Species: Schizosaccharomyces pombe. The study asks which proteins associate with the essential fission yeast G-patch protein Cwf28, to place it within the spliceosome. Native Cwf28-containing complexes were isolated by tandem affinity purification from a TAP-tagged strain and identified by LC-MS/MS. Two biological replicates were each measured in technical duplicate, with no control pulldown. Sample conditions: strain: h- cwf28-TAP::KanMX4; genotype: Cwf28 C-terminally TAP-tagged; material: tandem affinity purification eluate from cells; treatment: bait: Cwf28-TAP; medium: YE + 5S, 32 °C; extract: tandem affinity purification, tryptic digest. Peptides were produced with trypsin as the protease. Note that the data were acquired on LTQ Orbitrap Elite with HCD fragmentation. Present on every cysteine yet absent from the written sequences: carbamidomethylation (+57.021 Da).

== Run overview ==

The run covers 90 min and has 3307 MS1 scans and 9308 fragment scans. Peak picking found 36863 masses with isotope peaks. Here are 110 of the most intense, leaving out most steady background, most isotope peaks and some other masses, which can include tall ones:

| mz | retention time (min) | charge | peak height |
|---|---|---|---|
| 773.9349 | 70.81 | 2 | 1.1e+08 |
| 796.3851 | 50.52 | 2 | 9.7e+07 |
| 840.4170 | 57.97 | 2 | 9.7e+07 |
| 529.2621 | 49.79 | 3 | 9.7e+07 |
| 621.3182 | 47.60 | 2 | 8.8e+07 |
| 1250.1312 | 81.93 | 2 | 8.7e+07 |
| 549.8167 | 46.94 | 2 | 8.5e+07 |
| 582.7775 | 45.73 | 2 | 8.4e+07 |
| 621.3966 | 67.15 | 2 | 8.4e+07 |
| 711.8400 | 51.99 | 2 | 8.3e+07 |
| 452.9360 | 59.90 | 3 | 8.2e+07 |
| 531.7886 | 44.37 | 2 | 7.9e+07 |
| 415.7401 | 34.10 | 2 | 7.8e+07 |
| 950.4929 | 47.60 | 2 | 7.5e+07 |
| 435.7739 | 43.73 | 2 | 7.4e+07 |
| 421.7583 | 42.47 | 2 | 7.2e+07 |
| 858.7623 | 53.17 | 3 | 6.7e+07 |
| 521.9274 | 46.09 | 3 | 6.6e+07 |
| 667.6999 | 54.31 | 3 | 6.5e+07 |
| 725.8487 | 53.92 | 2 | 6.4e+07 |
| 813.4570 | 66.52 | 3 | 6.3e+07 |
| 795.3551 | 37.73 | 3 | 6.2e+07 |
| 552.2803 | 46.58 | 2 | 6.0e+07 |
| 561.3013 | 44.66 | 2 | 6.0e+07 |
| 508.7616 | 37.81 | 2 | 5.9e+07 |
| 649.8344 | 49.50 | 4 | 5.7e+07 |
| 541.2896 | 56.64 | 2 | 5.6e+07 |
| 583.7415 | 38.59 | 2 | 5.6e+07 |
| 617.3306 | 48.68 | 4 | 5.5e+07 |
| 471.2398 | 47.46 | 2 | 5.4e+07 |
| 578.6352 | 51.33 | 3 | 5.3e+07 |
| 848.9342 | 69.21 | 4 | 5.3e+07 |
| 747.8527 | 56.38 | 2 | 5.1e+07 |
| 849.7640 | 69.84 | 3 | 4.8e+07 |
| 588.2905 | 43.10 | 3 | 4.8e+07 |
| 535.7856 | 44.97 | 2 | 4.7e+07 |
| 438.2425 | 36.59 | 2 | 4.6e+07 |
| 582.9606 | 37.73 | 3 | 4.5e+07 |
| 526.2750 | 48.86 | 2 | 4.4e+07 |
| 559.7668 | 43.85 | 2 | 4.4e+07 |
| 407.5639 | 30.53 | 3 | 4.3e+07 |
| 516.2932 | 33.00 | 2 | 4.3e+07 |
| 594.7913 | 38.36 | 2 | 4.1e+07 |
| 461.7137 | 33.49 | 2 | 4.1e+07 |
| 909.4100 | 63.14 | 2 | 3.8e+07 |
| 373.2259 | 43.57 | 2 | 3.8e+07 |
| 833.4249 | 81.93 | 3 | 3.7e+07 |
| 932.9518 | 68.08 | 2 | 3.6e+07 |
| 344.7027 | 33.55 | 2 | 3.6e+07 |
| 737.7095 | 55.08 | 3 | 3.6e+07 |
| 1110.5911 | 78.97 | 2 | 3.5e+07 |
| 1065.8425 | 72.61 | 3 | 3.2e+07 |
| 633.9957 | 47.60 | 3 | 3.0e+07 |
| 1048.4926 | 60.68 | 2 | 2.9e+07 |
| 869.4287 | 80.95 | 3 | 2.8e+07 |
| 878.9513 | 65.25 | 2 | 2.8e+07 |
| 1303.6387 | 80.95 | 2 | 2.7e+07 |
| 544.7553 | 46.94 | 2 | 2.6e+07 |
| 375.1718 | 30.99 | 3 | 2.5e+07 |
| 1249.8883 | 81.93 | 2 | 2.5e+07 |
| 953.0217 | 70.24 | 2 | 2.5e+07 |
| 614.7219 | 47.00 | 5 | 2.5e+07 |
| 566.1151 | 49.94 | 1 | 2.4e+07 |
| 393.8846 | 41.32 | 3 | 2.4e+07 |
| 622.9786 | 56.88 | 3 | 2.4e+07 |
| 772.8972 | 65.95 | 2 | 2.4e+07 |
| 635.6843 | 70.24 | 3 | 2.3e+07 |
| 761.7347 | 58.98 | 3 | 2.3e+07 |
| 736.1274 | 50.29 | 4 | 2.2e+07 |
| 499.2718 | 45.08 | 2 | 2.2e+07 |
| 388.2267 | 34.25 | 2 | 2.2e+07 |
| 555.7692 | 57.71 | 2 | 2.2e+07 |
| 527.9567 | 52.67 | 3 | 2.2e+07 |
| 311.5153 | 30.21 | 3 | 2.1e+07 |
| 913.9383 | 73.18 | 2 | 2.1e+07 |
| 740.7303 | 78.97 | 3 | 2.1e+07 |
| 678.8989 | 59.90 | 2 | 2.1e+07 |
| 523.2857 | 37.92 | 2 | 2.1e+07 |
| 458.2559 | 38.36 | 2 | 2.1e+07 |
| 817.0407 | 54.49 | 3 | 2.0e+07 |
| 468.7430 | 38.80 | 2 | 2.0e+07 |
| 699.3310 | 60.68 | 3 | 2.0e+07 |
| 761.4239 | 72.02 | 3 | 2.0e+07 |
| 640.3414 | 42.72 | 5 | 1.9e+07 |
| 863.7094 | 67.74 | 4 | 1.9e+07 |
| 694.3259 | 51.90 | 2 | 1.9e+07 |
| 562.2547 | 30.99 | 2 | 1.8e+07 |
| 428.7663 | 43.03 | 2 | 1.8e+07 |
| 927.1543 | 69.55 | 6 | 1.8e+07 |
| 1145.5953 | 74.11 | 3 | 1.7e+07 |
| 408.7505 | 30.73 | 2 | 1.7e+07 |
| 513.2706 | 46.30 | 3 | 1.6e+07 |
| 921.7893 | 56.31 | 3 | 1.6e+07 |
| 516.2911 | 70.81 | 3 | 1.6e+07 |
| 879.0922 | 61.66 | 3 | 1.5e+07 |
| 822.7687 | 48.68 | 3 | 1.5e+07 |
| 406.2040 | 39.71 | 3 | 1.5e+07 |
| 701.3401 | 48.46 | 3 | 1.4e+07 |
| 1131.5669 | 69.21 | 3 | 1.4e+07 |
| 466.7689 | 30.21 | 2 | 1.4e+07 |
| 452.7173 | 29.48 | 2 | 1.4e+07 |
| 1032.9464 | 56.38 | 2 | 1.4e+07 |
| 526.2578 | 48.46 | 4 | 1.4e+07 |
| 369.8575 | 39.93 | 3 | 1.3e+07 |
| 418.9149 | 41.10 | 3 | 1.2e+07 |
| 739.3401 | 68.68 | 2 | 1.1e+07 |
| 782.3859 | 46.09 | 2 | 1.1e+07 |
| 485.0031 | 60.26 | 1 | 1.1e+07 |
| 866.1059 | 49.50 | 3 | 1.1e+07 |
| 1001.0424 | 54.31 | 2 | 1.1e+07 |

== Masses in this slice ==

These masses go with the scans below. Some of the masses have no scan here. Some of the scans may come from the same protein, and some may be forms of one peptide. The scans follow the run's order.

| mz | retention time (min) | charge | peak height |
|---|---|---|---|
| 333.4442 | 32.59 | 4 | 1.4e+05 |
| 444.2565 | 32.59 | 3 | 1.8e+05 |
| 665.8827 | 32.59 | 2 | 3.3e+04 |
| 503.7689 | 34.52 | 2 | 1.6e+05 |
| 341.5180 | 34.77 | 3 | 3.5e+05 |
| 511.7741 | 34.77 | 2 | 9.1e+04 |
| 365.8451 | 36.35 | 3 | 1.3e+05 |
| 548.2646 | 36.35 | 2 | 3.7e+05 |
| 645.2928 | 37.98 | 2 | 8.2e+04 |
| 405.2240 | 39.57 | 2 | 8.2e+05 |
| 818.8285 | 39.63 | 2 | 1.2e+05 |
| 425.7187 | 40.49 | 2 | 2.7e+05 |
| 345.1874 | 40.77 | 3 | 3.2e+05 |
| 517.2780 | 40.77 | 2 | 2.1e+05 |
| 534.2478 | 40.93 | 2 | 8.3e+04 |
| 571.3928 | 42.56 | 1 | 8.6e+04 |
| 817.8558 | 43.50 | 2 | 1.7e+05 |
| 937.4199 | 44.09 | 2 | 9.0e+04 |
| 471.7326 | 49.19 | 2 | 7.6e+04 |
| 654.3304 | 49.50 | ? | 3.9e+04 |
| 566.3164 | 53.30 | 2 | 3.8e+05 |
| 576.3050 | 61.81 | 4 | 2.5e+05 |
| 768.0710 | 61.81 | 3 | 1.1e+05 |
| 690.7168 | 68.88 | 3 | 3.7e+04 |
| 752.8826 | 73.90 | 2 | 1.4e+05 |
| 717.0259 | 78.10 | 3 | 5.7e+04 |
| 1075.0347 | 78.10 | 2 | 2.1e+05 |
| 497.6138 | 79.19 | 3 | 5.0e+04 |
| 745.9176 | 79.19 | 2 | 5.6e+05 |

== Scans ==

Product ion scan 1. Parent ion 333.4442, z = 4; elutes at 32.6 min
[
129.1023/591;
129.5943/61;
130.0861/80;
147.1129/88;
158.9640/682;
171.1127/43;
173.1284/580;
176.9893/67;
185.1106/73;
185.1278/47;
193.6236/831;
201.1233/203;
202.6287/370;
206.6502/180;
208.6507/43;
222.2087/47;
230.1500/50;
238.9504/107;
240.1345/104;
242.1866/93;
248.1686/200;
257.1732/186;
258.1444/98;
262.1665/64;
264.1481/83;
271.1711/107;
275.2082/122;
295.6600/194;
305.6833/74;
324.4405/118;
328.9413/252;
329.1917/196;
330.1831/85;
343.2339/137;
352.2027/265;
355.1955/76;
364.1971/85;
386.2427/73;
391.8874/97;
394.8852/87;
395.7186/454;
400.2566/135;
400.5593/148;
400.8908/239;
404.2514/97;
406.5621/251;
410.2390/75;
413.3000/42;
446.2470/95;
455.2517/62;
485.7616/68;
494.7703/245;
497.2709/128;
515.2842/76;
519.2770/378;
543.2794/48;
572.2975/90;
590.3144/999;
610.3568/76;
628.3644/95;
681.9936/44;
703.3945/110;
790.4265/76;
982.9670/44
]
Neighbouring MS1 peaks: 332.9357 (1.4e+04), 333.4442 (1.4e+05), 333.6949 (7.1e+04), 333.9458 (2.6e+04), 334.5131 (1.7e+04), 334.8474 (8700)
Identified fragments: 147.11 = y1, 275.21 = y2, 404.25 = y3, 202.63 = y3++, 519.28 = y4, 590.31 = y5, 295.66 = y5++, 703.39 = y6, 352.20 = y6++, 790.43 = y7, 395.72 = y7++, 264.15 = y7+++, 446.25 = y8++, 494.77 = y9++, 330.18 = y9+++, 406.56 = y11+++, 242.19 = b2, 343.23 = b3, 271.17 = b5++, 628.36 = b6, 129.10 = y1-H2O, 130.09 = y1-NH3, 129.59 = y2-NH3++, 386.24 = y3-H2O, 193.62 = y3-H2O++, 572.30 = y5-H2O, 485.76 = y9-H2O++, 262.17 = b5-H2O++, 610.36 = b6-H2O, 305.68 = b6-H2O++, 455.25 = b9-H2O++, 328.94 = p-H2O++++, 329.19 = p-NH3++++, 173.13 = int SL-CO, 185.13 = int LA, 201.12 = int SL, 230.15 = int KT, 240.13 = int EK-H2O, 258.14 = int EK
Proposed peptide: IKTPTSLADEKK
Certainty: confident, 99%

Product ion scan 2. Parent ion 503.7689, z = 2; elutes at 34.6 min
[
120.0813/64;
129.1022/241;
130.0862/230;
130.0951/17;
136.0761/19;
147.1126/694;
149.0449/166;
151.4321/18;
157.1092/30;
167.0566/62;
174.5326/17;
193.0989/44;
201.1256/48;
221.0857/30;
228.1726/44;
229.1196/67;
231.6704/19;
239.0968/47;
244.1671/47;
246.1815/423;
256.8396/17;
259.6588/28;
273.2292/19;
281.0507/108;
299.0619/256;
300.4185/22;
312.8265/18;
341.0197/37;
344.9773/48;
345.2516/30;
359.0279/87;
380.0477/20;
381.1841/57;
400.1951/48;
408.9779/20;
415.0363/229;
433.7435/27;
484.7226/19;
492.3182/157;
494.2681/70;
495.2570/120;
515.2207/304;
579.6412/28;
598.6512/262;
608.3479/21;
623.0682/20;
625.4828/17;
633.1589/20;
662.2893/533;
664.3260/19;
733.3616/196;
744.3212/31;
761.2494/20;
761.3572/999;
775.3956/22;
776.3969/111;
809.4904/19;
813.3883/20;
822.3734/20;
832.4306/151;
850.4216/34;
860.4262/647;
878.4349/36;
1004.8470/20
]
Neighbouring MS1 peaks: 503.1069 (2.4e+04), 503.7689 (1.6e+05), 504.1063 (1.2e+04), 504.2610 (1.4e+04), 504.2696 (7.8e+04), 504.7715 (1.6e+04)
Identified fragments: 147.11 = y1, 246.18 = y2, 345.25 = y3, 492.32 = y4, 400.20 = b3, 515.22 = b4, 662.29 = b5, 761.36 = b6, 381.18 = b6++, 860.43 = b7, 129.10 = y1-H2O, 130.09 = y1-NH3, 228.17 = y2-H2O, 733.36 = a6, 832.43 = a7, 495.26 = p-NH3++, 120.08 = immonium F
Proposed peptide: RNEDFVVK
Certainty: confident, 99%

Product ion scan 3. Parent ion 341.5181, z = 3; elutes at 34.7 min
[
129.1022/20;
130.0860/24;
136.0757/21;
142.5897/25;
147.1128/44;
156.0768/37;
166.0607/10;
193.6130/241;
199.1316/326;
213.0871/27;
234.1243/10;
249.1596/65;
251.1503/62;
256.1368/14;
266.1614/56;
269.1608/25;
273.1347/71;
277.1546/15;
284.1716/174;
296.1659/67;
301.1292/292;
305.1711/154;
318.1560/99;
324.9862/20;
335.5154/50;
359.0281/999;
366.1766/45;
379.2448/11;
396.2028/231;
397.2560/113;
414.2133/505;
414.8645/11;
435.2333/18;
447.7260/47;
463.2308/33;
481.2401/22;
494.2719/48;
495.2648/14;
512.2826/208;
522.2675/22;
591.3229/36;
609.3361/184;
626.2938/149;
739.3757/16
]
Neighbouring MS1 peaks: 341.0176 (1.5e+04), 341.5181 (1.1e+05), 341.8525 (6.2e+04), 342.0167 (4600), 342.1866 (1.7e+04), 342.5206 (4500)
Identified fragments: 147.11 = y1, 284.17 = y2, 142.59 = y2++, 397.26 = y3, 199.13 = y3++, 512.28 = y4, 609.34 = y5, 305.17 = y5++, 301.13 = b2, 414.21 = b3, 256.14 = b4++, 626.29 = b5, 739.38 = b6, 129.10 = y1-H2O, 130.09 = y1-NH3, 266.16 = y2-H2O, 379.24 = y3-H2O, 494.27 = y4-H2O, 591.32 = y5-H2O, 296.17 = y5-H2O++, 396.20 = b3-H2O, 273.13 = a2, 335.52 = p-H2O+++, 213.09 = int PD, 249.16 = int YI-CO, 251.15 = int LH, 277.15 = int YI, 366.18 = int DLH, 463.23 = int PDLH, 136.08 = immonium Y
Proposed peptide: HYIPDLHK
Certainty: confident, 99%

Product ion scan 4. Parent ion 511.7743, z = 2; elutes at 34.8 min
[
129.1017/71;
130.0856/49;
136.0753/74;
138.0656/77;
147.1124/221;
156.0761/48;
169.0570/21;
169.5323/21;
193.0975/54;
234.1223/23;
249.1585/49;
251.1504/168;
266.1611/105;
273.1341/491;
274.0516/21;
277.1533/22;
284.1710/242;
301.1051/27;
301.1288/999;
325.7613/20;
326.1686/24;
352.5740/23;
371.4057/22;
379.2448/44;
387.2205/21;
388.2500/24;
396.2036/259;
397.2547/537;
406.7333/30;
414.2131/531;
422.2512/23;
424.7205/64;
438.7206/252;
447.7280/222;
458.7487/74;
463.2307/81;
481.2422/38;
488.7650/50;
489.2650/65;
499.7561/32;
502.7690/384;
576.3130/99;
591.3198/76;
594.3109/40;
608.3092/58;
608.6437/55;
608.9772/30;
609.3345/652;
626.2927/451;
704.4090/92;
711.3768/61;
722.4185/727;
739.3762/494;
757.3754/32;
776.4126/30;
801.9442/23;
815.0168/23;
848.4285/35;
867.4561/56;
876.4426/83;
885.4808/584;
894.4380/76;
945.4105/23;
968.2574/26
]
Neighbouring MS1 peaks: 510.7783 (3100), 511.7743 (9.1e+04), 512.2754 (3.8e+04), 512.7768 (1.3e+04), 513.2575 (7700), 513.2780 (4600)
The same neutral mass as scan 3, in a different charge state and at about the same time. The peaks in common include that scan's b2, b3, b5, b6, y1, y2, y3 and y5.
Identified fragments: 147.11 = y1, 284.17 = y2, 397.25 = y3, 609.33 = y5, 722.42 = y6, 885.48 = y7, 301.13 = b2, 414.21 = b3, 626.29 = b5, 739.38 = b6, 876.44 = b7, 438.72 = b7++, 129.10 = y1-H2O, 130.09 = y1-NH3, 266.16 = y2-H2O, 379.24 = y3-H2O, 591.32 = y5-H2O, 704.41 = y6-H2O, 396.20 = b3-H2O, 273.13 = a2, 711.38 = a6, 502.77 = p-H2O++, 249.16 = int YI-CO, 251.15 = int LH, 277.15 = int YI, 326.17 = int IPD, 463.23 = int PDLH, 136.08 = immonium Y
Proposed peptide: HYIPDLHK
Certainty: confident, 99%

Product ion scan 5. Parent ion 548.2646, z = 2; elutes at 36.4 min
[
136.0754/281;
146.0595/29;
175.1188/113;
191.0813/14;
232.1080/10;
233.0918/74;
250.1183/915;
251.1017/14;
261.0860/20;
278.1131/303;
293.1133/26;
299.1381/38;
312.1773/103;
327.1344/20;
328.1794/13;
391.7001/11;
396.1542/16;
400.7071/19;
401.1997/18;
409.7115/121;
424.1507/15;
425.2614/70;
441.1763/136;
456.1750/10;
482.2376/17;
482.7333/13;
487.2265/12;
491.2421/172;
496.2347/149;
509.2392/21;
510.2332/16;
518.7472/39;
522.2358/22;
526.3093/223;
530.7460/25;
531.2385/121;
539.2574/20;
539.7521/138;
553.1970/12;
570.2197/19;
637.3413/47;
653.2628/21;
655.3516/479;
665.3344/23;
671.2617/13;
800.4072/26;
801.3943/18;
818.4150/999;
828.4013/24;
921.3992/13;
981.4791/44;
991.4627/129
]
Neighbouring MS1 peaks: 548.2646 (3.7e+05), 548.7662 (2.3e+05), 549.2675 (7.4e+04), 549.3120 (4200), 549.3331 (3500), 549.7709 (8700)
Identified fragments: 175.12 = y1, 312.18 = y2, 425.26 = y3, 526.31 = y4, 655.35 = y5, 328.18 = y5++, 818.42 = y6, 409.71 = y6++, 981.48 = y7, 491.24 = y7++, 278.11 = b2, 441.18 = b3, 570.22 = b4, 671.26 = b5, 637.34 = y5-H2O, 800.41 = y6-H2O, 801.39 = y6-NH3, 400.71 = y6-H2O++, 401.20 = y6-NH3++, 482.24 = y7-H2O++, 482.73 = y7-NH3++, 261.09 = b2-NH3, 424.15 = b3-NH3, 553.20 = b4-NH3, 250.12 = a2, 539.26 = p-H2O++, 539.75 = p-NH3++, 293.11 = int YE, 299.14 = int YY-CO, 327.13 = int YY, 456.18 = int YYE, 136.08 = immonium Y
Proposed peptide: NYYETIHR
Certainty: confident, 99%

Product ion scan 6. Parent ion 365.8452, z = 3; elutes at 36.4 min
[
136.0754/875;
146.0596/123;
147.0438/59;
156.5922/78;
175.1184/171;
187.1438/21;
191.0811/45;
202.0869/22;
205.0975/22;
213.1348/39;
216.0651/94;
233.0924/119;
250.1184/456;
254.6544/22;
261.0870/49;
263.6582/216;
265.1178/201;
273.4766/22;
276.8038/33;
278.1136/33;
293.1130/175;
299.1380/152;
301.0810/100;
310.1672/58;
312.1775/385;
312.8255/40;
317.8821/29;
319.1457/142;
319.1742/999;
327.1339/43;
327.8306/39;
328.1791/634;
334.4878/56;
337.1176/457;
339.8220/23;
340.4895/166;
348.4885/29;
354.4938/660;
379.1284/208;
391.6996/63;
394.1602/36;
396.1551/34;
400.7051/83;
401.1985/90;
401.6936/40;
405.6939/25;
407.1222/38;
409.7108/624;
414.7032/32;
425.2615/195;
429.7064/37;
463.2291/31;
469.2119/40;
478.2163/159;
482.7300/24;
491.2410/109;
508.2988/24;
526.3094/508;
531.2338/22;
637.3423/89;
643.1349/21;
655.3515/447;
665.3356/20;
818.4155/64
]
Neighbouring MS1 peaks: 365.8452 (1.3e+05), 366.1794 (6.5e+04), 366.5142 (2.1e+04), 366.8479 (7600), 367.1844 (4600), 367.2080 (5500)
Same neutral mass as scan 5, in a different charge state and at about the same time. The peaks in common include scan 5's y2, y3, y4, y5, y5++, y6, y6++ and y7++.
Identified fragments: 175.12 = y1, 312.18 = y2, 156.59 = y2++, 425.26 = y3, 213.13 = y3++, 526.31 = y4, 263.66 = y4++, 655.35 = y5, 328.18 = y5++, 818.42 = y6, 409.71 = y6++, 273.48 = y6+++, 491.24 = y7++, 327.83 = y7+++, 278.11 = b2, 508.30 = y4-H2O, 254.65 = y4-H2O++, 637.34 = y5-H2O, 319.17 = y5-H2O++, 400.71 = y6-H2O++, 401.20 = y6-NH3++, 482.73 = y7-NH3++, 261.09 = b2-NH3, 250.12 = a2, 265.12 = int YE-CO, 293.11 = int YE, 299.14 = int YY-CO, 327.13 = int YY, 394.16 = int YET, 136.08 = immonium Y
Proposed peptide: NYYETIHR
Certainty: confident, 99%

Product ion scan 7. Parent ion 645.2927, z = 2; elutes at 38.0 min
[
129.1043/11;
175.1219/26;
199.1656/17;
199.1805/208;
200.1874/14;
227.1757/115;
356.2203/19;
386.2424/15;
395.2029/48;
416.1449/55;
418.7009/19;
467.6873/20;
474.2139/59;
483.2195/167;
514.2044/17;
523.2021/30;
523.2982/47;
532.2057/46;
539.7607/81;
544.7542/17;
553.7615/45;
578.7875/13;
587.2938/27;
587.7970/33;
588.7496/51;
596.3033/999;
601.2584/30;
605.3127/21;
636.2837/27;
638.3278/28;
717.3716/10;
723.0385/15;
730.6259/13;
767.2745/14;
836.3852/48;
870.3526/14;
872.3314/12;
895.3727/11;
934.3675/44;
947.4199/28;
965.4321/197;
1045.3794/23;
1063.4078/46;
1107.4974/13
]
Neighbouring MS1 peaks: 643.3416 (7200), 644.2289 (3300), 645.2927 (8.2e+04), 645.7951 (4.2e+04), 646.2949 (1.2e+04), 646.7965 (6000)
Identified fragments: 175.12 = y1, 395.20 = y3, 523.30 = y4, 638.33 = y5, 934.37 = y7, 467.69 = y7++, 1063.41 = y8, 532.21 = y8++, 588.75 = y9++, 227.18 = b2, 356.22 = b3, 767.27 = b6, 895.37 = b7, 836.39 = y7-H3PO4, 418.70 = y7-H3PO4++, 965.43 = y8-H3PO4, 483.22 = y8-H3PO4++, 523.20 = y8-H2O++, 539.76 = y9-H3PO4++, 199.18 = a2, 596.30 = p-H3PO4++, 636.28 = p-H2O++
Proposed peptide: LIES[Phospho]EDKGYR
Certainty: confident, 98%

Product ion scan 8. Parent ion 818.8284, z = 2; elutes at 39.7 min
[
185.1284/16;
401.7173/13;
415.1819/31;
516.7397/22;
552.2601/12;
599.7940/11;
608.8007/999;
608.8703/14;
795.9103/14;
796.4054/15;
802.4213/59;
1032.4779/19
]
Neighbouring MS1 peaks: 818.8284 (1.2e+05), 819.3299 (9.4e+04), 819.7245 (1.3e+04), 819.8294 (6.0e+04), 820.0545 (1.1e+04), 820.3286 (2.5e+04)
Identified fragments: none
Proposed peptide: unassigned

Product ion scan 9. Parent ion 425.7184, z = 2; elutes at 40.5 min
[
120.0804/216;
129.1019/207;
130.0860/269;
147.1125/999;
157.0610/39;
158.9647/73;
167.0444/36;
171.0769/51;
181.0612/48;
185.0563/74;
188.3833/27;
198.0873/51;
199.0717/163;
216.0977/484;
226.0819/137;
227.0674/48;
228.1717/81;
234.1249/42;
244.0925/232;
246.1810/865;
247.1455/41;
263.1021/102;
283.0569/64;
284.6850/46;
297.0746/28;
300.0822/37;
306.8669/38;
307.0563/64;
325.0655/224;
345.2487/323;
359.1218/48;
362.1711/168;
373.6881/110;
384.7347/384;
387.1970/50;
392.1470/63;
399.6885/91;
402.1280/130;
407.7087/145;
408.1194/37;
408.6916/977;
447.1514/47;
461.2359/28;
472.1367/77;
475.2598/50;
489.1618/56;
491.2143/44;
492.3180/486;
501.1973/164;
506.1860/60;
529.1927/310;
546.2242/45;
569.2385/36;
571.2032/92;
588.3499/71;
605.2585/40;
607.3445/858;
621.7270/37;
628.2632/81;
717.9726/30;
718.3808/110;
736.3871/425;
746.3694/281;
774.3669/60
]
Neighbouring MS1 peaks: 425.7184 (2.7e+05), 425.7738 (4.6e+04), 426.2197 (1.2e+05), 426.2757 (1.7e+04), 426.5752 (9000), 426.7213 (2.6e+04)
Compared with scan 2, the neutral mass is about 156.10 Da lighter. The peaks in common include scan 2's y1, y2, y3 and y4. Moved by the same mass: scan 2's b3 to 244.09 (b2 here), b4 to 359.12 (b3 here), b5 to 506.19 (b4 here), b6 to 605.26 (b5 here).
Identified fragments: 147.11 = y1, 246.18 = y2, 345.25 = y3, 492.32 = y4, 607.34 = y5, 736.39 = y6, 244.09 = b2, 359.12 = b3, 506.19 = b4, 605.26 = b5, 129.10 = y1-H2O, 130.09 = y1-NH3, 228.17 = y2-H2O, 718.38 = y6-H2O, 226.08 = b2-H2O, 227.07 = b2-NH3, 489.16 = b4-NH3, 216.10 = a2, 247.15 = int FV, 263.10 = int DF, 362.17 = int DFV, 392.15 = int EDF, 461.24 = int DFVV, 491.21 = int EDFV, 120.08 = immonium F
Proposed peptide: NEDFVVK
Certainty: confident, 99%

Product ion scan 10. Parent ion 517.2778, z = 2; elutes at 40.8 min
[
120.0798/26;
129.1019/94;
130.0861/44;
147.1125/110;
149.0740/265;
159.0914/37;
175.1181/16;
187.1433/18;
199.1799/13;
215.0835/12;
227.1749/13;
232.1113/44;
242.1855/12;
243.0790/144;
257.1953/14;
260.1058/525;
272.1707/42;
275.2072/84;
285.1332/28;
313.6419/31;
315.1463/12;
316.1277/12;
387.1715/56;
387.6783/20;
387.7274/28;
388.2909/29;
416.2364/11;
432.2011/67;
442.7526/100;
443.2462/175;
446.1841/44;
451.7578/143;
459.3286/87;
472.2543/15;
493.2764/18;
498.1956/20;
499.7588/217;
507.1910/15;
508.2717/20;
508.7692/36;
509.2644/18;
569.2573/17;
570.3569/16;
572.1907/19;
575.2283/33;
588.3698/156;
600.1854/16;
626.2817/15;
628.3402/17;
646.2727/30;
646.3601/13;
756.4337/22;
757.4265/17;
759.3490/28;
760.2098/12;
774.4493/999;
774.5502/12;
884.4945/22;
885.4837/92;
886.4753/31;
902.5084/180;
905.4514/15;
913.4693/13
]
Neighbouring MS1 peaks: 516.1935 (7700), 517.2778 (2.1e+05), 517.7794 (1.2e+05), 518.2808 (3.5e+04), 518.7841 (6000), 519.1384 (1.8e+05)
Identified fragments: 147.11 = y1, 275.21 = y2, 388.29 = y3, 459.33 = y4, 588.37 = y5, 774.45 = y6, 387.73 = y6++, 902.51 = y7, 451.76 = y7++, 260.11 = b2, 446.18 = b3, 575.23 = b4, 759.35 = b6, 129.10 = y1-H2O, 130.09 = y1-NH3, 257.20 = y2-H2O, 570.36 = y5-H2O, 756.43 = y6-H2O, 757.43 = y6-NH3, 884.49 = y7-H2O, 885.48 = y7-NH3, 442.75 = y7-H2O++, 443.25 = y7-NH3++, 243.08 = b2-NH3, 232.11 = a2, 508.27 = p-H2O++, 508.77 = p-NH3++, 242.19 = int LK, 315.15 = int QW, 316.13 = int WE, 159.09 = immonium W
Proposed peptide: MQWEALKK
Certainty: confident, 99%

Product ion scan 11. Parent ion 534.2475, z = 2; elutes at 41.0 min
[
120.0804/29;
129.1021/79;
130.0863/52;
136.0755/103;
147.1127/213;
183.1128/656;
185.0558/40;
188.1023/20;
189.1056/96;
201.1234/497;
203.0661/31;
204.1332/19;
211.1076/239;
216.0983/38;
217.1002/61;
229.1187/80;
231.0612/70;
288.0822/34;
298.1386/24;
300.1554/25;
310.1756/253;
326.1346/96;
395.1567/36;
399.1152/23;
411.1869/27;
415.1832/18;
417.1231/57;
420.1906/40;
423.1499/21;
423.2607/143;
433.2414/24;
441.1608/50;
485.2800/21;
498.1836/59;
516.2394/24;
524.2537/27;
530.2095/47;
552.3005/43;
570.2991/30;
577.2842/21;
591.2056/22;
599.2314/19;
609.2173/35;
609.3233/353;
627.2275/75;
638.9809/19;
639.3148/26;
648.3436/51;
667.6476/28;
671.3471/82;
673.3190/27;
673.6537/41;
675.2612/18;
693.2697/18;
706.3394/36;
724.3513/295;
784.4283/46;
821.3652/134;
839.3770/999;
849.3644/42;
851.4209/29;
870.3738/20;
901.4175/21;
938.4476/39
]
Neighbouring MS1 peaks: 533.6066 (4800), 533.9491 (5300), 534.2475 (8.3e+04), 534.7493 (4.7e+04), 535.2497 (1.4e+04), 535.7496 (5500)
Identified fragments: 147.11 = y1, 310.18 = y2, 423.26 = y3, 552.30 = y4, 609.32 = y5, 724.35 = y6, 839.38 = y7, 420.19 = y7++, 938.45 = y8, 229.12 = b2, 129.10 = y1-H2O, 130.09 = y1-NH3, 706.34 = y6-H2O, 821.37 = y7-H2O, 411.19 = y7-H2O++, 211.11 = b2-H2O, 326.13 = b3-H2O, 441.16 = b4-H2O, 498.18 = b5-H2O, 627.23 = b6-H2O, 201.12 = a2, 203.07 = int DD-CO, 231.06 = int DD, 288.08 = int DDG, 300.16 = int GEL, 415.18 = int DGEL, 417.12 = int DDGE, 136.08 = immonium Y
Proposed peptide: EVDDGELYK
Certainty: confident, 99%

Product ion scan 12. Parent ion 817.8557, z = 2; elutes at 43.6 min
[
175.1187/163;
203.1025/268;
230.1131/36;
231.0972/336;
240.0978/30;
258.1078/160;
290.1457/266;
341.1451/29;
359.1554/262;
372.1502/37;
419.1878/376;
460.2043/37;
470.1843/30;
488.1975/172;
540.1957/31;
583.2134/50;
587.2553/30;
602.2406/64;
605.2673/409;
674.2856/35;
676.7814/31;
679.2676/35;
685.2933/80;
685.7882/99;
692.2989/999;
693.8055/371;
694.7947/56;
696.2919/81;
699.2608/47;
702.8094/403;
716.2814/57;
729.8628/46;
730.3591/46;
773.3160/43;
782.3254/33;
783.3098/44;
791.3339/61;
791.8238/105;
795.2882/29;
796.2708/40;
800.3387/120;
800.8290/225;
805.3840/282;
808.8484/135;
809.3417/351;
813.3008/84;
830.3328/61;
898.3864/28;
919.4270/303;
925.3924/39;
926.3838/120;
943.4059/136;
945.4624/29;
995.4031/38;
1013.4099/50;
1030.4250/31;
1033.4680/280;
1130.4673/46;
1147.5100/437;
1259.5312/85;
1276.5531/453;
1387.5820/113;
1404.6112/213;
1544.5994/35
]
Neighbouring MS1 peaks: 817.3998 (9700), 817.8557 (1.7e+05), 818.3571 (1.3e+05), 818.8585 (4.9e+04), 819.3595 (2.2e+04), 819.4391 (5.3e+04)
Identified fragments: 175.12 = y1, 290.15 = y2, 419.19 = y3, 605.27 = y4, 692.30 = y5, 805.38 = y6, 919.43 = y7, 1033.47 = y8, 1147.51 = y9, 1276.55 = y10, 1404.61 = y11, 702.81 = y11++, 231.10 = b2, 359.16 = b3, 488.20 = b4, 602.24 = b5, 716.28 = b6, 830.33 = b7, 943.41 = b8, 587.26 = y4-H2O, 674.29 = y5-H2O, 1259.53 = y10-NH3, 1387.58 = y11-NH3, 693.81 = y11-H2O++, 341.15 = b3-H2O, 470.18 = b4-H2O, 699.26 = b6-NH3, 813.30 = b7-NH3, 925.39 = b8-H2O, 926.38 = b8-NH3, 1013.41 = b9-NH3, 203.10 = a2, 460.20 = a4, 808.85 = p-H2O++, 809.34 = p-NH3++, 230.11 = int EQ-CO, 240.10 = int EQ-H2O, 258.11 = int EQ, 372.15 = int QEN
Proposed peptide: TEQENNNLSWEDR
Certainty: confident, 99%

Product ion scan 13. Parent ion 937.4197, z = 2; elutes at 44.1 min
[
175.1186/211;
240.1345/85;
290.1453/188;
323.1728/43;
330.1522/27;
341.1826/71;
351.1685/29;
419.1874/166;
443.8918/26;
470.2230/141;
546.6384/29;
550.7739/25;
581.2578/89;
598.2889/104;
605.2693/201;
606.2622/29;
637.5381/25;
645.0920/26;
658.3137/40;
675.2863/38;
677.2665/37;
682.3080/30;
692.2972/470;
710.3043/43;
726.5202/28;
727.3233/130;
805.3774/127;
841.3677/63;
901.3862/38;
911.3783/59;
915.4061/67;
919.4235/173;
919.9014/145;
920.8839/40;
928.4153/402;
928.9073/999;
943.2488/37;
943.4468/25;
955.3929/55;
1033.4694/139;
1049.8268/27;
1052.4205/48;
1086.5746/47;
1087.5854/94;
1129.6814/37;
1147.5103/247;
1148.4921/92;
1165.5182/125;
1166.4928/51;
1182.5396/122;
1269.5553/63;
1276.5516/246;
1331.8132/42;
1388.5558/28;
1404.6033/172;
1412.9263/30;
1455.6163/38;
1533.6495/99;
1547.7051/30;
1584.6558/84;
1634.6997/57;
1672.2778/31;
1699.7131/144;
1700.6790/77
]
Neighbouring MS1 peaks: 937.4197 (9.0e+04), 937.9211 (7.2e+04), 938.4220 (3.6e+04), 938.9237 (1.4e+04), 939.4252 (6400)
Relative to scan 12, this peptide measures about 239.13 Da heavier. The peaks in common include scan 12's y4, y5, y6, y7, y8, y9, y10 and y11. Moved by the same mass: scan 12's b2 to 470.22 (b4 here), b4 to 727.32 (b6 here), b5 to 841.37 (b7 here), b8 to 1182.54 (b10 here).
Identified fragments: 175.12 = y1, 290.15 = y2, 419.19 = y3, 605.27 = y4, 692.30 = y5, 805.38 = y6, 919.42 = y7, 1033.47 = y8, 1147.51 = y9, 1276.55 = y10, 1404.60 = y11, 1533.65 = y12, 1634.70 = y13, 240.13 = b2, 341.18 = b3, 470.22 = b4, 727.32 = b6, 841.37 = b7, 1182.54 = b10, 1269.56 = b11, 1699.71 = b14, 323.17 = b3-H2O, 581.26 = b5-NH3, 710.30 = b6-NH3, 1052.42 = b9-NH3, 1165.52 = b10-NH3, 928.42 = p-H2O++, 928.91 = p-NH3++
Proposed peptide: [Gln->pyro-Glu]-QKTEQENNNLSWEDR
Certainty: confident, 99%

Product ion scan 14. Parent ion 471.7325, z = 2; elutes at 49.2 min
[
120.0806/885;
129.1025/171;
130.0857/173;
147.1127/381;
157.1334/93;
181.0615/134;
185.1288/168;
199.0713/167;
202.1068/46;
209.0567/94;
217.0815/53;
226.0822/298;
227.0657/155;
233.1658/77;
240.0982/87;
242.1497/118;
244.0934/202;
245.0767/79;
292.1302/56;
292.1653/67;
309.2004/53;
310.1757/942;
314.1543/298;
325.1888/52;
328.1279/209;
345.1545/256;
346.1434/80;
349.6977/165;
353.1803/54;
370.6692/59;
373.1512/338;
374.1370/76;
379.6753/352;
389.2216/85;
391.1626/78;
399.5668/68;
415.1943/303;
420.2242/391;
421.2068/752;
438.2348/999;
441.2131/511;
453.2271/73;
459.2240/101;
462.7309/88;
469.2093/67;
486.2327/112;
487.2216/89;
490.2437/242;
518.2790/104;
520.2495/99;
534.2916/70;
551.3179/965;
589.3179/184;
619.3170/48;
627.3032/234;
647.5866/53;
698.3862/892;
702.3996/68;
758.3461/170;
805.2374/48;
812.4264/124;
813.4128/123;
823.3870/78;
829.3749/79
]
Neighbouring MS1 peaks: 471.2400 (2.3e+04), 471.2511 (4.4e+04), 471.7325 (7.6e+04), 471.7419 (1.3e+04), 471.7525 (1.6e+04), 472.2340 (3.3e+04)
Identified fragments: 147.11 = y1, 310.18 = y2, 758.35 = y6, 379.68 = y6++, 185.13 = b2, 242.15 = b3, 129.10 = y1-H2O, 130.09 = y1-NH3, 292.17 = y2-H2O, 421.21 = y3-H2O, 370.67 = y6-H2O++, 486.23 = b5-H2O, 157.13 = a2, 462.73 = p-H2O++, 120.08 = immonium F
Proposed peptide: AIGDFEYK
Certainty: possible, 40%
Alternative assignments: something unlisted - possible, 60%

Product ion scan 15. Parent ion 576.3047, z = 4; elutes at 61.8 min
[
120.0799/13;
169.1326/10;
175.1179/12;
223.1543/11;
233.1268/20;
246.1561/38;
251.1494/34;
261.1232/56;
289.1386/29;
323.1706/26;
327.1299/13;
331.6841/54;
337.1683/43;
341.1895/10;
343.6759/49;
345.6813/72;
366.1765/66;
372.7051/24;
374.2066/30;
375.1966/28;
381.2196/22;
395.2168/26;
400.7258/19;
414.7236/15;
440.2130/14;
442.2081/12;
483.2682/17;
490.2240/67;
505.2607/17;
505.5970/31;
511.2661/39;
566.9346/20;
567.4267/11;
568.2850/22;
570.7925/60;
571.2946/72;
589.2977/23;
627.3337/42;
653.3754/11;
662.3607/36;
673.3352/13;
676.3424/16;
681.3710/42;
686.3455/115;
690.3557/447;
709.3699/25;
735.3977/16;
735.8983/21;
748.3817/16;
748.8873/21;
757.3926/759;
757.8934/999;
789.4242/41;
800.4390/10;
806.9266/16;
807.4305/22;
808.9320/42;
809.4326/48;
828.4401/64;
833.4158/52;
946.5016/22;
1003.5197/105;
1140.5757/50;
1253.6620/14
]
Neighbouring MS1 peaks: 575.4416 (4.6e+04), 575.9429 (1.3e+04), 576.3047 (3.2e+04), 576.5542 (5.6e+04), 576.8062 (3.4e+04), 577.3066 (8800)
Identified fragments: 175.12 = y1, 246.16 = y2, 375.20 = y3, 490.22 = y4, 589.30 = y5, 686.35 = y6, 343.68 = y6++, 833.42 = y7, 946.50 = y8, 1003.52 = y9, 1140.58 = y10, 570.79 = y10++, 1253.66 = y11, 627.33 = y11++, 757.39 = y13++, 505.26 = y13+++, 806.93 = y14++, 251.15 = b2, 366.18 = b3, 289.14 = b5++, 690.36 = b6, 345.68 = b6++, 789.42 = b7, 395.22 = b7++, 735.40 = b13++, 808.93 = b14++, 748.38 = y13-H2O++, 673.34 = b6-NH3, 337.17 = b6-NH3++, 223.15 = a2, 662.36 = a6, 233.13 = int PY-CO, 261.12 = int PY, 327.13 = int DPN, 374.21 = int PYL, 440.21 = int DPNL, 511.27 = int PYLH, 568.29 = int PYLHG, 681.37 = int PYLHGL, 120.08 = immonium F, 505.60 = y13+++ M+1, 571.29 = y10++ M+1, 735.90 = b13++ M+1, 748.89 = y13-H2O++ M+1, 757.89 = y13++ M+1, 807.43 = y14++ M+1, 809.43 = b14++ M+1
Proposed peptide: LHDPNLVPYLHGLFPVDEAR
Certainty: confident, 99%

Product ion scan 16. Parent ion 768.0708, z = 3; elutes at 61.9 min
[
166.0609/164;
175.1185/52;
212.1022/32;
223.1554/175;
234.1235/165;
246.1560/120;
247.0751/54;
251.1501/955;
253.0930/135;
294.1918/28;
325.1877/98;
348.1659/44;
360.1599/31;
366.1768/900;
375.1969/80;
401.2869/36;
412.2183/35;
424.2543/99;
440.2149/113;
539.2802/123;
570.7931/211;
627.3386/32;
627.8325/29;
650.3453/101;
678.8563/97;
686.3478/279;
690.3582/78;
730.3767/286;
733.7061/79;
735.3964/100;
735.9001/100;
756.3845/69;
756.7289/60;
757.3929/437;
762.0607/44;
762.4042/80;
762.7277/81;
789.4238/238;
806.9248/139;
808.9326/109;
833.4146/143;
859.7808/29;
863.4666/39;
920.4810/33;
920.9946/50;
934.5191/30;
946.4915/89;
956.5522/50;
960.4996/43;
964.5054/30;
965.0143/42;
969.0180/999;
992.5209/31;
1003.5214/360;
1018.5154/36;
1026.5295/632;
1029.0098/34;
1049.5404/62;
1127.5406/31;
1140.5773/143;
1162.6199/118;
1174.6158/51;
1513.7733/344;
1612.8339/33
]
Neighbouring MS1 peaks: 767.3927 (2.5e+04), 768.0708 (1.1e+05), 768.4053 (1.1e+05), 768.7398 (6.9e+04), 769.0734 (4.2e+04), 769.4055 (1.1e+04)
Same neutral mass as scan 15, at another charge and at about the same time. The peaks in common include scan 15's y7, y8, y9, y10, y10++, y11++, y13++ and y14++.
Identified fragments: 175.12 = y1, 246.16 = y2, 375.20 = y3, 686.35 = y6, 833.41 = y7, 946.49 = y8, 1003.52 = y9, 1140.58 = y10, 570.79 = y10++, 627.34 = y11++, 1513.77 = y13, 757.39 = y13++, 1612.83 = y14, 806.92 = y14++, 863.47 = y15++, 920.48 = y16++, 969.02 = y17++, 1026.53 = y18++, 730.38 = y19+++, 251.15 = b2, 366.18 = b3, 690.36 = b6, 789.42 = b7, 1049.54 = b9, 1162.62 = b10, 650.35 = b11++, 678.86 = b12++, 735.40 = b13++, 808.93 = b14++, 964.51 = b17++, 960.50 = y17-NH3++, 348.17 = b3-H2O, 223.16 = a2, 762.06 = p-H2O+++, 212.10 = int PN, 253.09 = int HD, 325.19 = int PNL, 424.25 = int PNLV, 440.21 = int DPNL, 735.90 = b13++ M+1, 965.01 = b17++ M+1
Proposed peptide: LHDPNLVPYLHGLFPVDEAR
Certainty: confident, 99%

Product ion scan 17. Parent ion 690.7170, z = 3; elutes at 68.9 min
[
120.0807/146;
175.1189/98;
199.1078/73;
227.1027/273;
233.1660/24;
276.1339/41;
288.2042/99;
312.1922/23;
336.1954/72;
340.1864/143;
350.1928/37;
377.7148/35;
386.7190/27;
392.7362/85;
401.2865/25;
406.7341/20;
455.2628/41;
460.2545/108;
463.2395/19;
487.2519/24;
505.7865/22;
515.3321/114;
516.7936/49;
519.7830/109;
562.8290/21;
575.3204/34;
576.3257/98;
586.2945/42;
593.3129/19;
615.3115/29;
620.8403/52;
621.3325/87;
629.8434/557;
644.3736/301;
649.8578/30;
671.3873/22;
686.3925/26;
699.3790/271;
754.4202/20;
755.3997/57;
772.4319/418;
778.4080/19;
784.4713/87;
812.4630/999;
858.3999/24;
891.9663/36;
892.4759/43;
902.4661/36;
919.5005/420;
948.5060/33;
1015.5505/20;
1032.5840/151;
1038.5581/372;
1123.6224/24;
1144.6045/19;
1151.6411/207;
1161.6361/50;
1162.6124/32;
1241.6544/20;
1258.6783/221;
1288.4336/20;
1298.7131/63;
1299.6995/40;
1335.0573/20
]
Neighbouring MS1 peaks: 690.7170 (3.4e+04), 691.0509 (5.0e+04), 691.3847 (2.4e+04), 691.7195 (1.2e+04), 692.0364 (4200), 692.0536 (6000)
Identified fragments: 175.12 = y1, 288.20 = y2, 401.29 = y3, 515.33 = y4, 644.37 = y5, 772.43 = y6, 386.72 = y6++, 919.50 = y7, 460.25 = y7++, 1032.58 = y8, 516.79 = y8++, 1161.64 = y9, 1258.68 = y10, 629.84 = y10++, 586.29 = b5, 699.38 = b6, 350.19 = b6++, 812.46 = b7, 406.73 = b7++, 455.26 = b8++, 1038.56 = b9, 519.78 = b9++, 1151.64 = b10, 576.33 = b10++, 1298.71 = b11, 649.86 = b11++, 778.41 = b13++, 891.97 = b15++, 754.42 = y6-H2O, 755.40 = y6-NH3, 377.71 = y6-H2O++, 902.47 = y7-NH3, 1015.55 = y8-NH3, 1144.60 = y9-NH3, 1241.65 = y10-NH3, 620.84 = y10-H2O++, 621.33 = y10-NH3++, 671.39 = a6, 784.47 = a7, 199.11 = int PE-CO, 227.10 = int PE, 276.13 = int FQ, 340.19 = int IPE, 487.25 = int PELF, 615.31 = int PELFQ, 120.08 = immonium F, 892.48 = b15++ M+1
Proposed peptide: SNIRDIIPELFQENIIR
Certainty: confident, 99%

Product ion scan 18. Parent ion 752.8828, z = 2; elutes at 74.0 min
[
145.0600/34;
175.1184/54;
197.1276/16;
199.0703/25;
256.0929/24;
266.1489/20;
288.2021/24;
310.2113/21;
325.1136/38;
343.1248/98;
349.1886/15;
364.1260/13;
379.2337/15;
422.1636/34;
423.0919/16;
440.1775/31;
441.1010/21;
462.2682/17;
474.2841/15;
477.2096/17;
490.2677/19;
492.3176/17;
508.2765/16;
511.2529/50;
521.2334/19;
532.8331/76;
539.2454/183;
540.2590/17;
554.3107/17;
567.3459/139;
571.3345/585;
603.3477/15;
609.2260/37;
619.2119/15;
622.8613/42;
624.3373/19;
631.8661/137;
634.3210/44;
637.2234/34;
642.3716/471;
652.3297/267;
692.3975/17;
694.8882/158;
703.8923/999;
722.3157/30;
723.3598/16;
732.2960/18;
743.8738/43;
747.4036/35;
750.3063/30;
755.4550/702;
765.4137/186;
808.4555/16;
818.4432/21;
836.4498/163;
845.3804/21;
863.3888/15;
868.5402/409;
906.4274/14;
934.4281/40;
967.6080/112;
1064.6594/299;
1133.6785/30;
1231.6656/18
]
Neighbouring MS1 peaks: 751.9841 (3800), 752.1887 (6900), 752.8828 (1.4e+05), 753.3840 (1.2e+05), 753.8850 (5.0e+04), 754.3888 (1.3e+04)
Identified fragments: 175.12 = y1, 288.20 = y2, 474.28 = y3, 571.33 = y4, 642.37 = y5, 755.46 = y6, 868.54 = y7, 967.61 = y8, 1064.66 = y9, 532.83 = y9++, 1231.67 = y10, 145.06 = b2, 441.10 = b4, 637.22 = b6, 750.31 = b7, 863.39 = b8, 934.43 = b9, 554.31 = y4-NH3, 1133.68 = y10-H3PO4, 567.35 = y10-H3PO4++, 631.87 = y11-H3PO4++, 256.09 = b3-H2O, 343.12 = b4-H3PO4, 423.09 = b4-H2O, 440.18 = b5-H3PO4, 539.25 = b6-H3PO4, 619.21 = b6-H2O, 652.33 = b7-H3PO4, 732.30 = b7-H2O, 765.41 = b8-H3PO4, 845.38 = b8-H2O, 836.45 = b9-H3PO4, 609.23 = a6, 722.32 = a7, 906.43 = a9, 703.89 = p-H3PO4++, 743.87 = p-H2O++, 197.13 = int PV, 310.21 = int PVI, 364.13 = int S[Phospho]PV, 477.21 = int S[Phospho]PVI
Proposed peptide: GSES[Phospho]PVILAPWLR
Certainty: confident, 99%

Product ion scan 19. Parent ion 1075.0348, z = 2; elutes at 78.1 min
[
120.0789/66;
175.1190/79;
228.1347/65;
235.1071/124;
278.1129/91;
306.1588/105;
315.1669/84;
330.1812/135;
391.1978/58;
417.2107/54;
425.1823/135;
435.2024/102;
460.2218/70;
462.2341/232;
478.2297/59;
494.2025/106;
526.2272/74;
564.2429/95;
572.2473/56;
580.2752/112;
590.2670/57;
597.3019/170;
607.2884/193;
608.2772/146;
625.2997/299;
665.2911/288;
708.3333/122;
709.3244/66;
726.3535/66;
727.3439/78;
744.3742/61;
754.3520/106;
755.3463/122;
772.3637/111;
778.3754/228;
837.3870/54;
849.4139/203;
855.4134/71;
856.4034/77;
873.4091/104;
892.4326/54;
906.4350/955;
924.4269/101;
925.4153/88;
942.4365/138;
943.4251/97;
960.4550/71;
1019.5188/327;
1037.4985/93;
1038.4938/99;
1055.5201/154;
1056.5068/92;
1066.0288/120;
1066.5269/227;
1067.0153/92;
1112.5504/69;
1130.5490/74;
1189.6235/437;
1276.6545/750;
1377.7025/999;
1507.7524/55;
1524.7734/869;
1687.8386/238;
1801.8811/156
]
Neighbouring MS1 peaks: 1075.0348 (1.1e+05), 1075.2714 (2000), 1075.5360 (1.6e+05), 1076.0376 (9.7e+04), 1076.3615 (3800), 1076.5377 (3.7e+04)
Identified fragments: 175.12 = y1, 306.16 = y2, 435.20 = y3, 564.24 = y4, 665.29 = y5, 778.38 = y6, 849.41 = y7, 906.44 = y8, 1019.52 = y9, 1189.62 = y11, 1276.65 = y12, 1377.70 = y13, 1524.77 = y14, 1687.84 = y15, 1801.88 = y16, 235.11 = b2, 462.23 = b4, 625.30 = b5, 772.36 = b6, 873.41 = b7, 960.46 = b8, 1130.55 = b10, 1507.75 = y14-NH3, 892.43 = y16-H2O++, 330.18 = b3-H2O, 607.29 = b5-H2O, 608.28 = b5-NH3, 754.35 = b6-H2O, 755.35 = b6-NH3, 942.44 = b8-H2O, 943.43 = b8-NH3, 1055.52 = b9-H2O, 1056.51 = b9-NH3, 1112.55 = b10-H2O, 597.30 = a5, 744.37 = a6, 1066.03 = p-H2O++, 1066.53 = p-NH3++, 228.13 = int IN, 278.11 = int NY, 315.17 = int SIN, 391.20 = int INY, 425.18 = int NYF, 478.23 = int SINY, 526.23 = int NYFT, 120.08 = immonium F
Proposed peptide: FSINYFTSIGLGALTEEMR
Certainty: confident, 99%

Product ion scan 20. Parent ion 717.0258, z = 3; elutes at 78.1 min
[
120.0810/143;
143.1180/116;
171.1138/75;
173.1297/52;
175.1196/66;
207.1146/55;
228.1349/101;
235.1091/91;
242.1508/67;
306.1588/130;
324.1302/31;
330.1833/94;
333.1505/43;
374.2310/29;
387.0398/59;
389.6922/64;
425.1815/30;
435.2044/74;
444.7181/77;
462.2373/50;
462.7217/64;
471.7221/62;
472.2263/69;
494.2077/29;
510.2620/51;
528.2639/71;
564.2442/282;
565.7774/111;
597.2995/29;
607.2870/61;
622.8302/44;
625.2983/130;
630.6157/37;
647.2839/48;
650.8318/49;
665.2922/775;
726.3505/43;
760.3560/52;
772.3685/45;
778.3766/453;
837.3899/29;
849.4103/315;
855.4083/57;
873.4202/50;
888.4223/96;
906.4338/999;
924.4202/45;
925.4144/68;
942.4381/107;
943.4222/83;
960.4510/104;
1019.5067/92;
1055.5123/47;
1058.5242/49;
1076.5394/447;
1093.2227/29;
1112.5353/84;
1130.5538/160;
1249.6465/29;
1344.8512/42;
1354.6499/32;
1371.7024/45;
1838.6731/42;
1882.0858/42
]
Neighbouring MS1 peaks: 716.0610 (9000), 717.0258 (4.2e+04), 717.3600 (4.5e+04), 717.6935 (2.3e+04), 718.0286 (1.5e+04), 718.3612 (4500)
Same neutral mass as scan 19, in a different charge state and at about the same time. The peaks in common include that scan's y2, y3, y4, y5, y6, y7, y8 and y9.
Identified fragments: 175.12 = y1, 306.16 = y2, 435.20 = y3, 564.24 = y4, 665.29 = y5, 333.15 = y5++, 778.38 = y6, 389.69 = y6++, 849.41 = y7, 906.43 = y8, 1019.51 = y9, 510.26 = y9++, 1076.54 = y10, 235.11 = b2, 462.24 = b4, 625.30 = b5, 772.37 = b6, 873.42 = b7, 960.45 = b8, 1130.55 = b10, 1371.70 = b13, 647.28 = y5-H2O, 760.36 = y6-H2O, 888.42 = y8-H2O, 444.72 = y8-H2O++, 1058.52 = y10-H2O, 330.18 = b3-H2O, 607.29 = b5-H2O, 855.41 = b7-H2O, 942.44 = b8-H2O, 943.42 = b8-NH3, 1055.51 = b9-H2O, 1112.54 = b10-H2O, 1354.65 = b13-NH3, 207.11 = a2, 597.30 = a5, 143.12 = int IG-CO, 171.11 = int IG, 228.13 = int IN, 242.15 = int LGA, 425.18 = int NYF, 120.08 = immonium F
Proposed peptide: FSINYFTSIGLGALTEEMR
Certainty: confident, 99%

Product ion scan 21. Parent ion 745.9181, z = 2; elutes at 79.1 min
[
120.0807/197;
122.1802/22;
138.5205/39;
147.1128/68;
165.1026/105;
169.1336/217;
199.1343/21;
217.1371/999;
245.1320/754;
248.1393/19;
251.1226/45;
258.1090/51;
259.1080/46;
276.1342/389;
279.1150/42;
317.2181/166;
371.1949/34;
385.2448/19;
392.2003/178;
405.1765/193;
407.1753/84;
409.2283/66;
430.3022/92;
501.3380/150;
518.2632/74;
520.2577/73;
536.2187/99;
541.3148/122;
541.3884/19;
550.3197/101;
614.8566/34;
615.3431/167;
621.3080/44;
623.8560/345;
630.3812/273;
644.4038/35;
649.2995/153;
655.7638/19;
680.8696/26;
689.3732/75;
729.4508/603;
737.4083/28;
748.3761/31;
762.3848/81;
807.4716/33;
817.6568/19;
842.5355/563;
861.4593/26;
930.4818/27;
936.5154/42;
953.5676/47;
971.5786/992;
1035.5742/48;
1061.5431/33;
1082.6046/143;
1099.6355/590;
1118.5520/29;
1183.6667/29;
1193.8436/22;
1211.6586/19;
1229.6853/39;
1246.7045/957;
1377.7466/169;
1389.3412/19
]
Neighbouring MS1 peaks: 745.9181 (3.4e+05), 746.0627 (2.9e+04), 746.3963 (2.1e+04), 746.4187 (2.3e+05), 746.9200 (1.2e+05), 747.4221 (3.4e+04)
Identified fragments: 147.11 = y1, 317.22 = y3, 430.30 = y4, 501.34 = y5, 630.38 = y6, 729.45 = y7, 842.54 = y8, 971.58 = y9, 1099.64 = y10, 550.32 = y10++, 1246.70 = y11, 623.86 = y11++, 1377.75 = y12, 689.37 = y12++, 245.13 = b2, 392.20 = b3, 520.26 = b4, 649.30 = b5, 762.38 = b6, 861.46 = b7, 1061.54 = b9, 953.57 = y9-H2O, 1082.60 = y10-NH3, 541.31 = y10-H2O++, 1229.69 = y11-NH3, 614.86 = y11-H2O++, 615.34 = y11-NH3++, 680.87 = y12-NH3++, 217.14 = a2, 621.31 = a5, 737.41 = p-NH3++, 248.14 = int FQ-CO, 251.12 = int MF-CO, 258.11 = int QE, 276.13 = int FQ, 279.12 = int MF, 371.19 = int QEI, 405.18 = int FQE, 407.18 = int MFQ, 518.26 = int FQEI, 536.22 = int MFQE, 120.08 = immonium F
Proposed peptide: IMFQEIVEALGLK
Certainty: confident, 99%

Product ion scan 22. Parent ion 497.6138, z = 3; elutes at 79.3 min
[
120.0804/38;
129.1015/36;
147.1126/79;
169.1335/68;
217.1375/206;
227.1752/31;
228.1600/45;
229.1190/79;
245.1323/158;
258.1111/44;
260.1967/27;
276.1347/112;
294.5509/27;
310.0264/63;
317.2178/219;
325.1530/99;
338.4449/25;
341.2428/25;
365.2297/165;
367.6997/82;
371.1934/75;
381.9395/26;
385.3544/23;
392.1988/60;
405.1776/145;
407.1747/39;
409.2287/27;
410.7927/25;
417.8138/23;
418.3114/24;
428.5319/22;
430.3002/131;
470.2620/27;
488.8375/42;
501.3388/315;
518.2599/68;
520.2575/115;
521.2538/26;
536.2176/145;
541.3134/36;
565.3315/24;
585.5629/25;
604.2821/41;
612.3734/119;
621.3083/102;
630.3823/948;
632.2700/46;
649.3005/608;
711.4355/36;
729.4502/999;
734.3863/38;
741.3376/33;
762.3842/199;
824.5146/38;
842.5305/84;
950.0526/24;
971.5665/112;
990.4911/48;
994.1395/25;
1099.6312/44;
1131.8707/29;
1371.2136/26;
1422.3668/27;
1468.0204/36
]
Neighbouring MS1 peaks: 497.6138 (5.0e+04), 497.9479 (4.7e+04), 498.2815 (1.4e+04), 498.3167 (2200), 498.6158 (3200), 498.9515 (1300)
The same neutral mass as scan 21, in a different charge state and at about the same time. Shared peaks include scan 21's y3, y4, y5, y6, y7, y8, y9 and y10.
Identified fragments: 147.11 = y1, 260.20 = y2, 317.22 = y3, 430.30 = y4, 501.34 = y5, 630.38 = y6, 729.45 = y7, 365.23 = y7++, 842.53 = y8, 971.57 = y9, 1099.63 = y10, 245.13 = b2, 392.20 = b3, 520.26 = b4, 649.30 = b5, 762.38 = b6, 990.49 = b8, 129.10 = y1-H2O, 612.37 = y6-H2O, 711.44 = y7-H2O, 824.51 = y8-H2O, 541.31 = y10-H2O++, 632.27 = b5-NH3, 217.14 = a2, 621.31 = a5, 734.39 = a6, 229.12 = int VE, 276.13 = int FQ, 371.19 = int QEI, 405.18 = int FQE, 407.17 = int MFQ, 470.26 = int QEIV, 518.26 = int FQEI, 536.22 = int MFQE, 120.08 = immonium F
Proposed peptide: IMFQEIVEALGLK
Certainty: confident, 99%

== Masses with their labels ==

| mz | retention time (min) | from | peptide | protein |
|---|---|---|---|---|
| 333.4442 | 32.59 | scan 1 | IKTPTSLADEKK | cwf22 |
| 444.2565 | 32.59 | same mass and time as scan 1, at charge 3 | IKTPTSLADEKK | cwf22 |
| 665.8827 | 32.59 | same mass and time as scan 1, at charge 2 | IKTPTSLADEKK | cwf22 |
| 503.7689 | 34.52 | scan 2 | RNEDFVVK | cwf22 |
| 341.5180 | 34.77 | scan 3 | HYIPDLHK | cwf22 |
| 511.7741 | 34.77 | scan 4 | HYIPDLHK | cwf22 |
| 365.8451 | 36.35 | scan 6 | NYYETIHR | cwf22 |
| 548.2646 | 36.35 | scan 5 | NYYETIHR | cwf22 |
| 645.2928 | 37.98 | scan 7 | LIES[Phospho]EDKGYR | cwf22 |
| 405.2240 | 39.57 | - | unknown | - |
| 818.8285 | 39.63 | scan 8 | unknown | - |
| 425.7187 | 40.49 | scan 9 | NEDFVVK | cwf22 |
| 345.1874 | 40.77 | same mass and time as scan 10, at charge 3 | MQWEALKK | cwf22 |
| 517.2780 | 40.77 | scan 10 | MQWEALKK | cwf22 |
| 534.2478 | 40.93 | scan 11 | EVDDGELYK | cwf22 |
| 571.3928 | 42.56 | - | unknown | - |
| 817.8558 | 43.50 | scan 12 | TEQENNNLSWEDR | cwf22 |
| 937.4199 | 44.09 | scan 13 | [Gln->pyro-Glu]-QKTEQENNNLSWEDR | cwf22 |
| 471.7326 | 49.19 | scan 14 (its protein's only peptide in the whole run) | AIGDFEYK (only a guess) | ptc2, if the peptide is right (rests on one peptide) |
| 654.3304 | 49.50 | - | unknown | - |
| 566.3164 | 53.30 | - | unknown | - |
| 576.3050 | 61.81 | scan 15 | LHDPNLVPYLHGLFPVDEAR | cwf22 |
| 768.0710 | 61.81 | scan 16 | LHDPNLVPYLHGLFPVDEAR | cwf22 |
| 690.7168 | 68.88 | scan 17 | SNIRDIIPELFQENIIR | cwf22 |
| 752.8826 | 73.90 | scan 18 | GSES[Phospho]PVILAPWLR | cwf22 |
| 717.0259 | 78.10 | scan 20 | FSINYFTSIGLGALTEEMR | cwf22 |
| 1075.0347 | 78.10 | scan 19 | FSINYFTSIGLGALTEEMR | cwf22 |
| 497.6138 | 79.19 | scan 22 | IMFQEIVEALGLK | cwf22 |
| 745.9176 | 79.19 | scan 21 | IMFQEIVEALGLK | cwf22 |

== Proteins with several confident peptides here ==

- Scans 1, 2, 3, 4, 5, 6, 7, 9, 10, 11, 12, 13, 15, 16, 17, 18, 19, 20, 21 and 22: 15 peptides of Pre-mRNA-splicing factor cwf22 (cwf22, Q9P6R9). These scans cover residues 34-56, 60-71, 118-125, 137-153, 488-495, 542-554, 560-579, 583-601, 718-727, 838-845 and 850-871 of its 887 residues.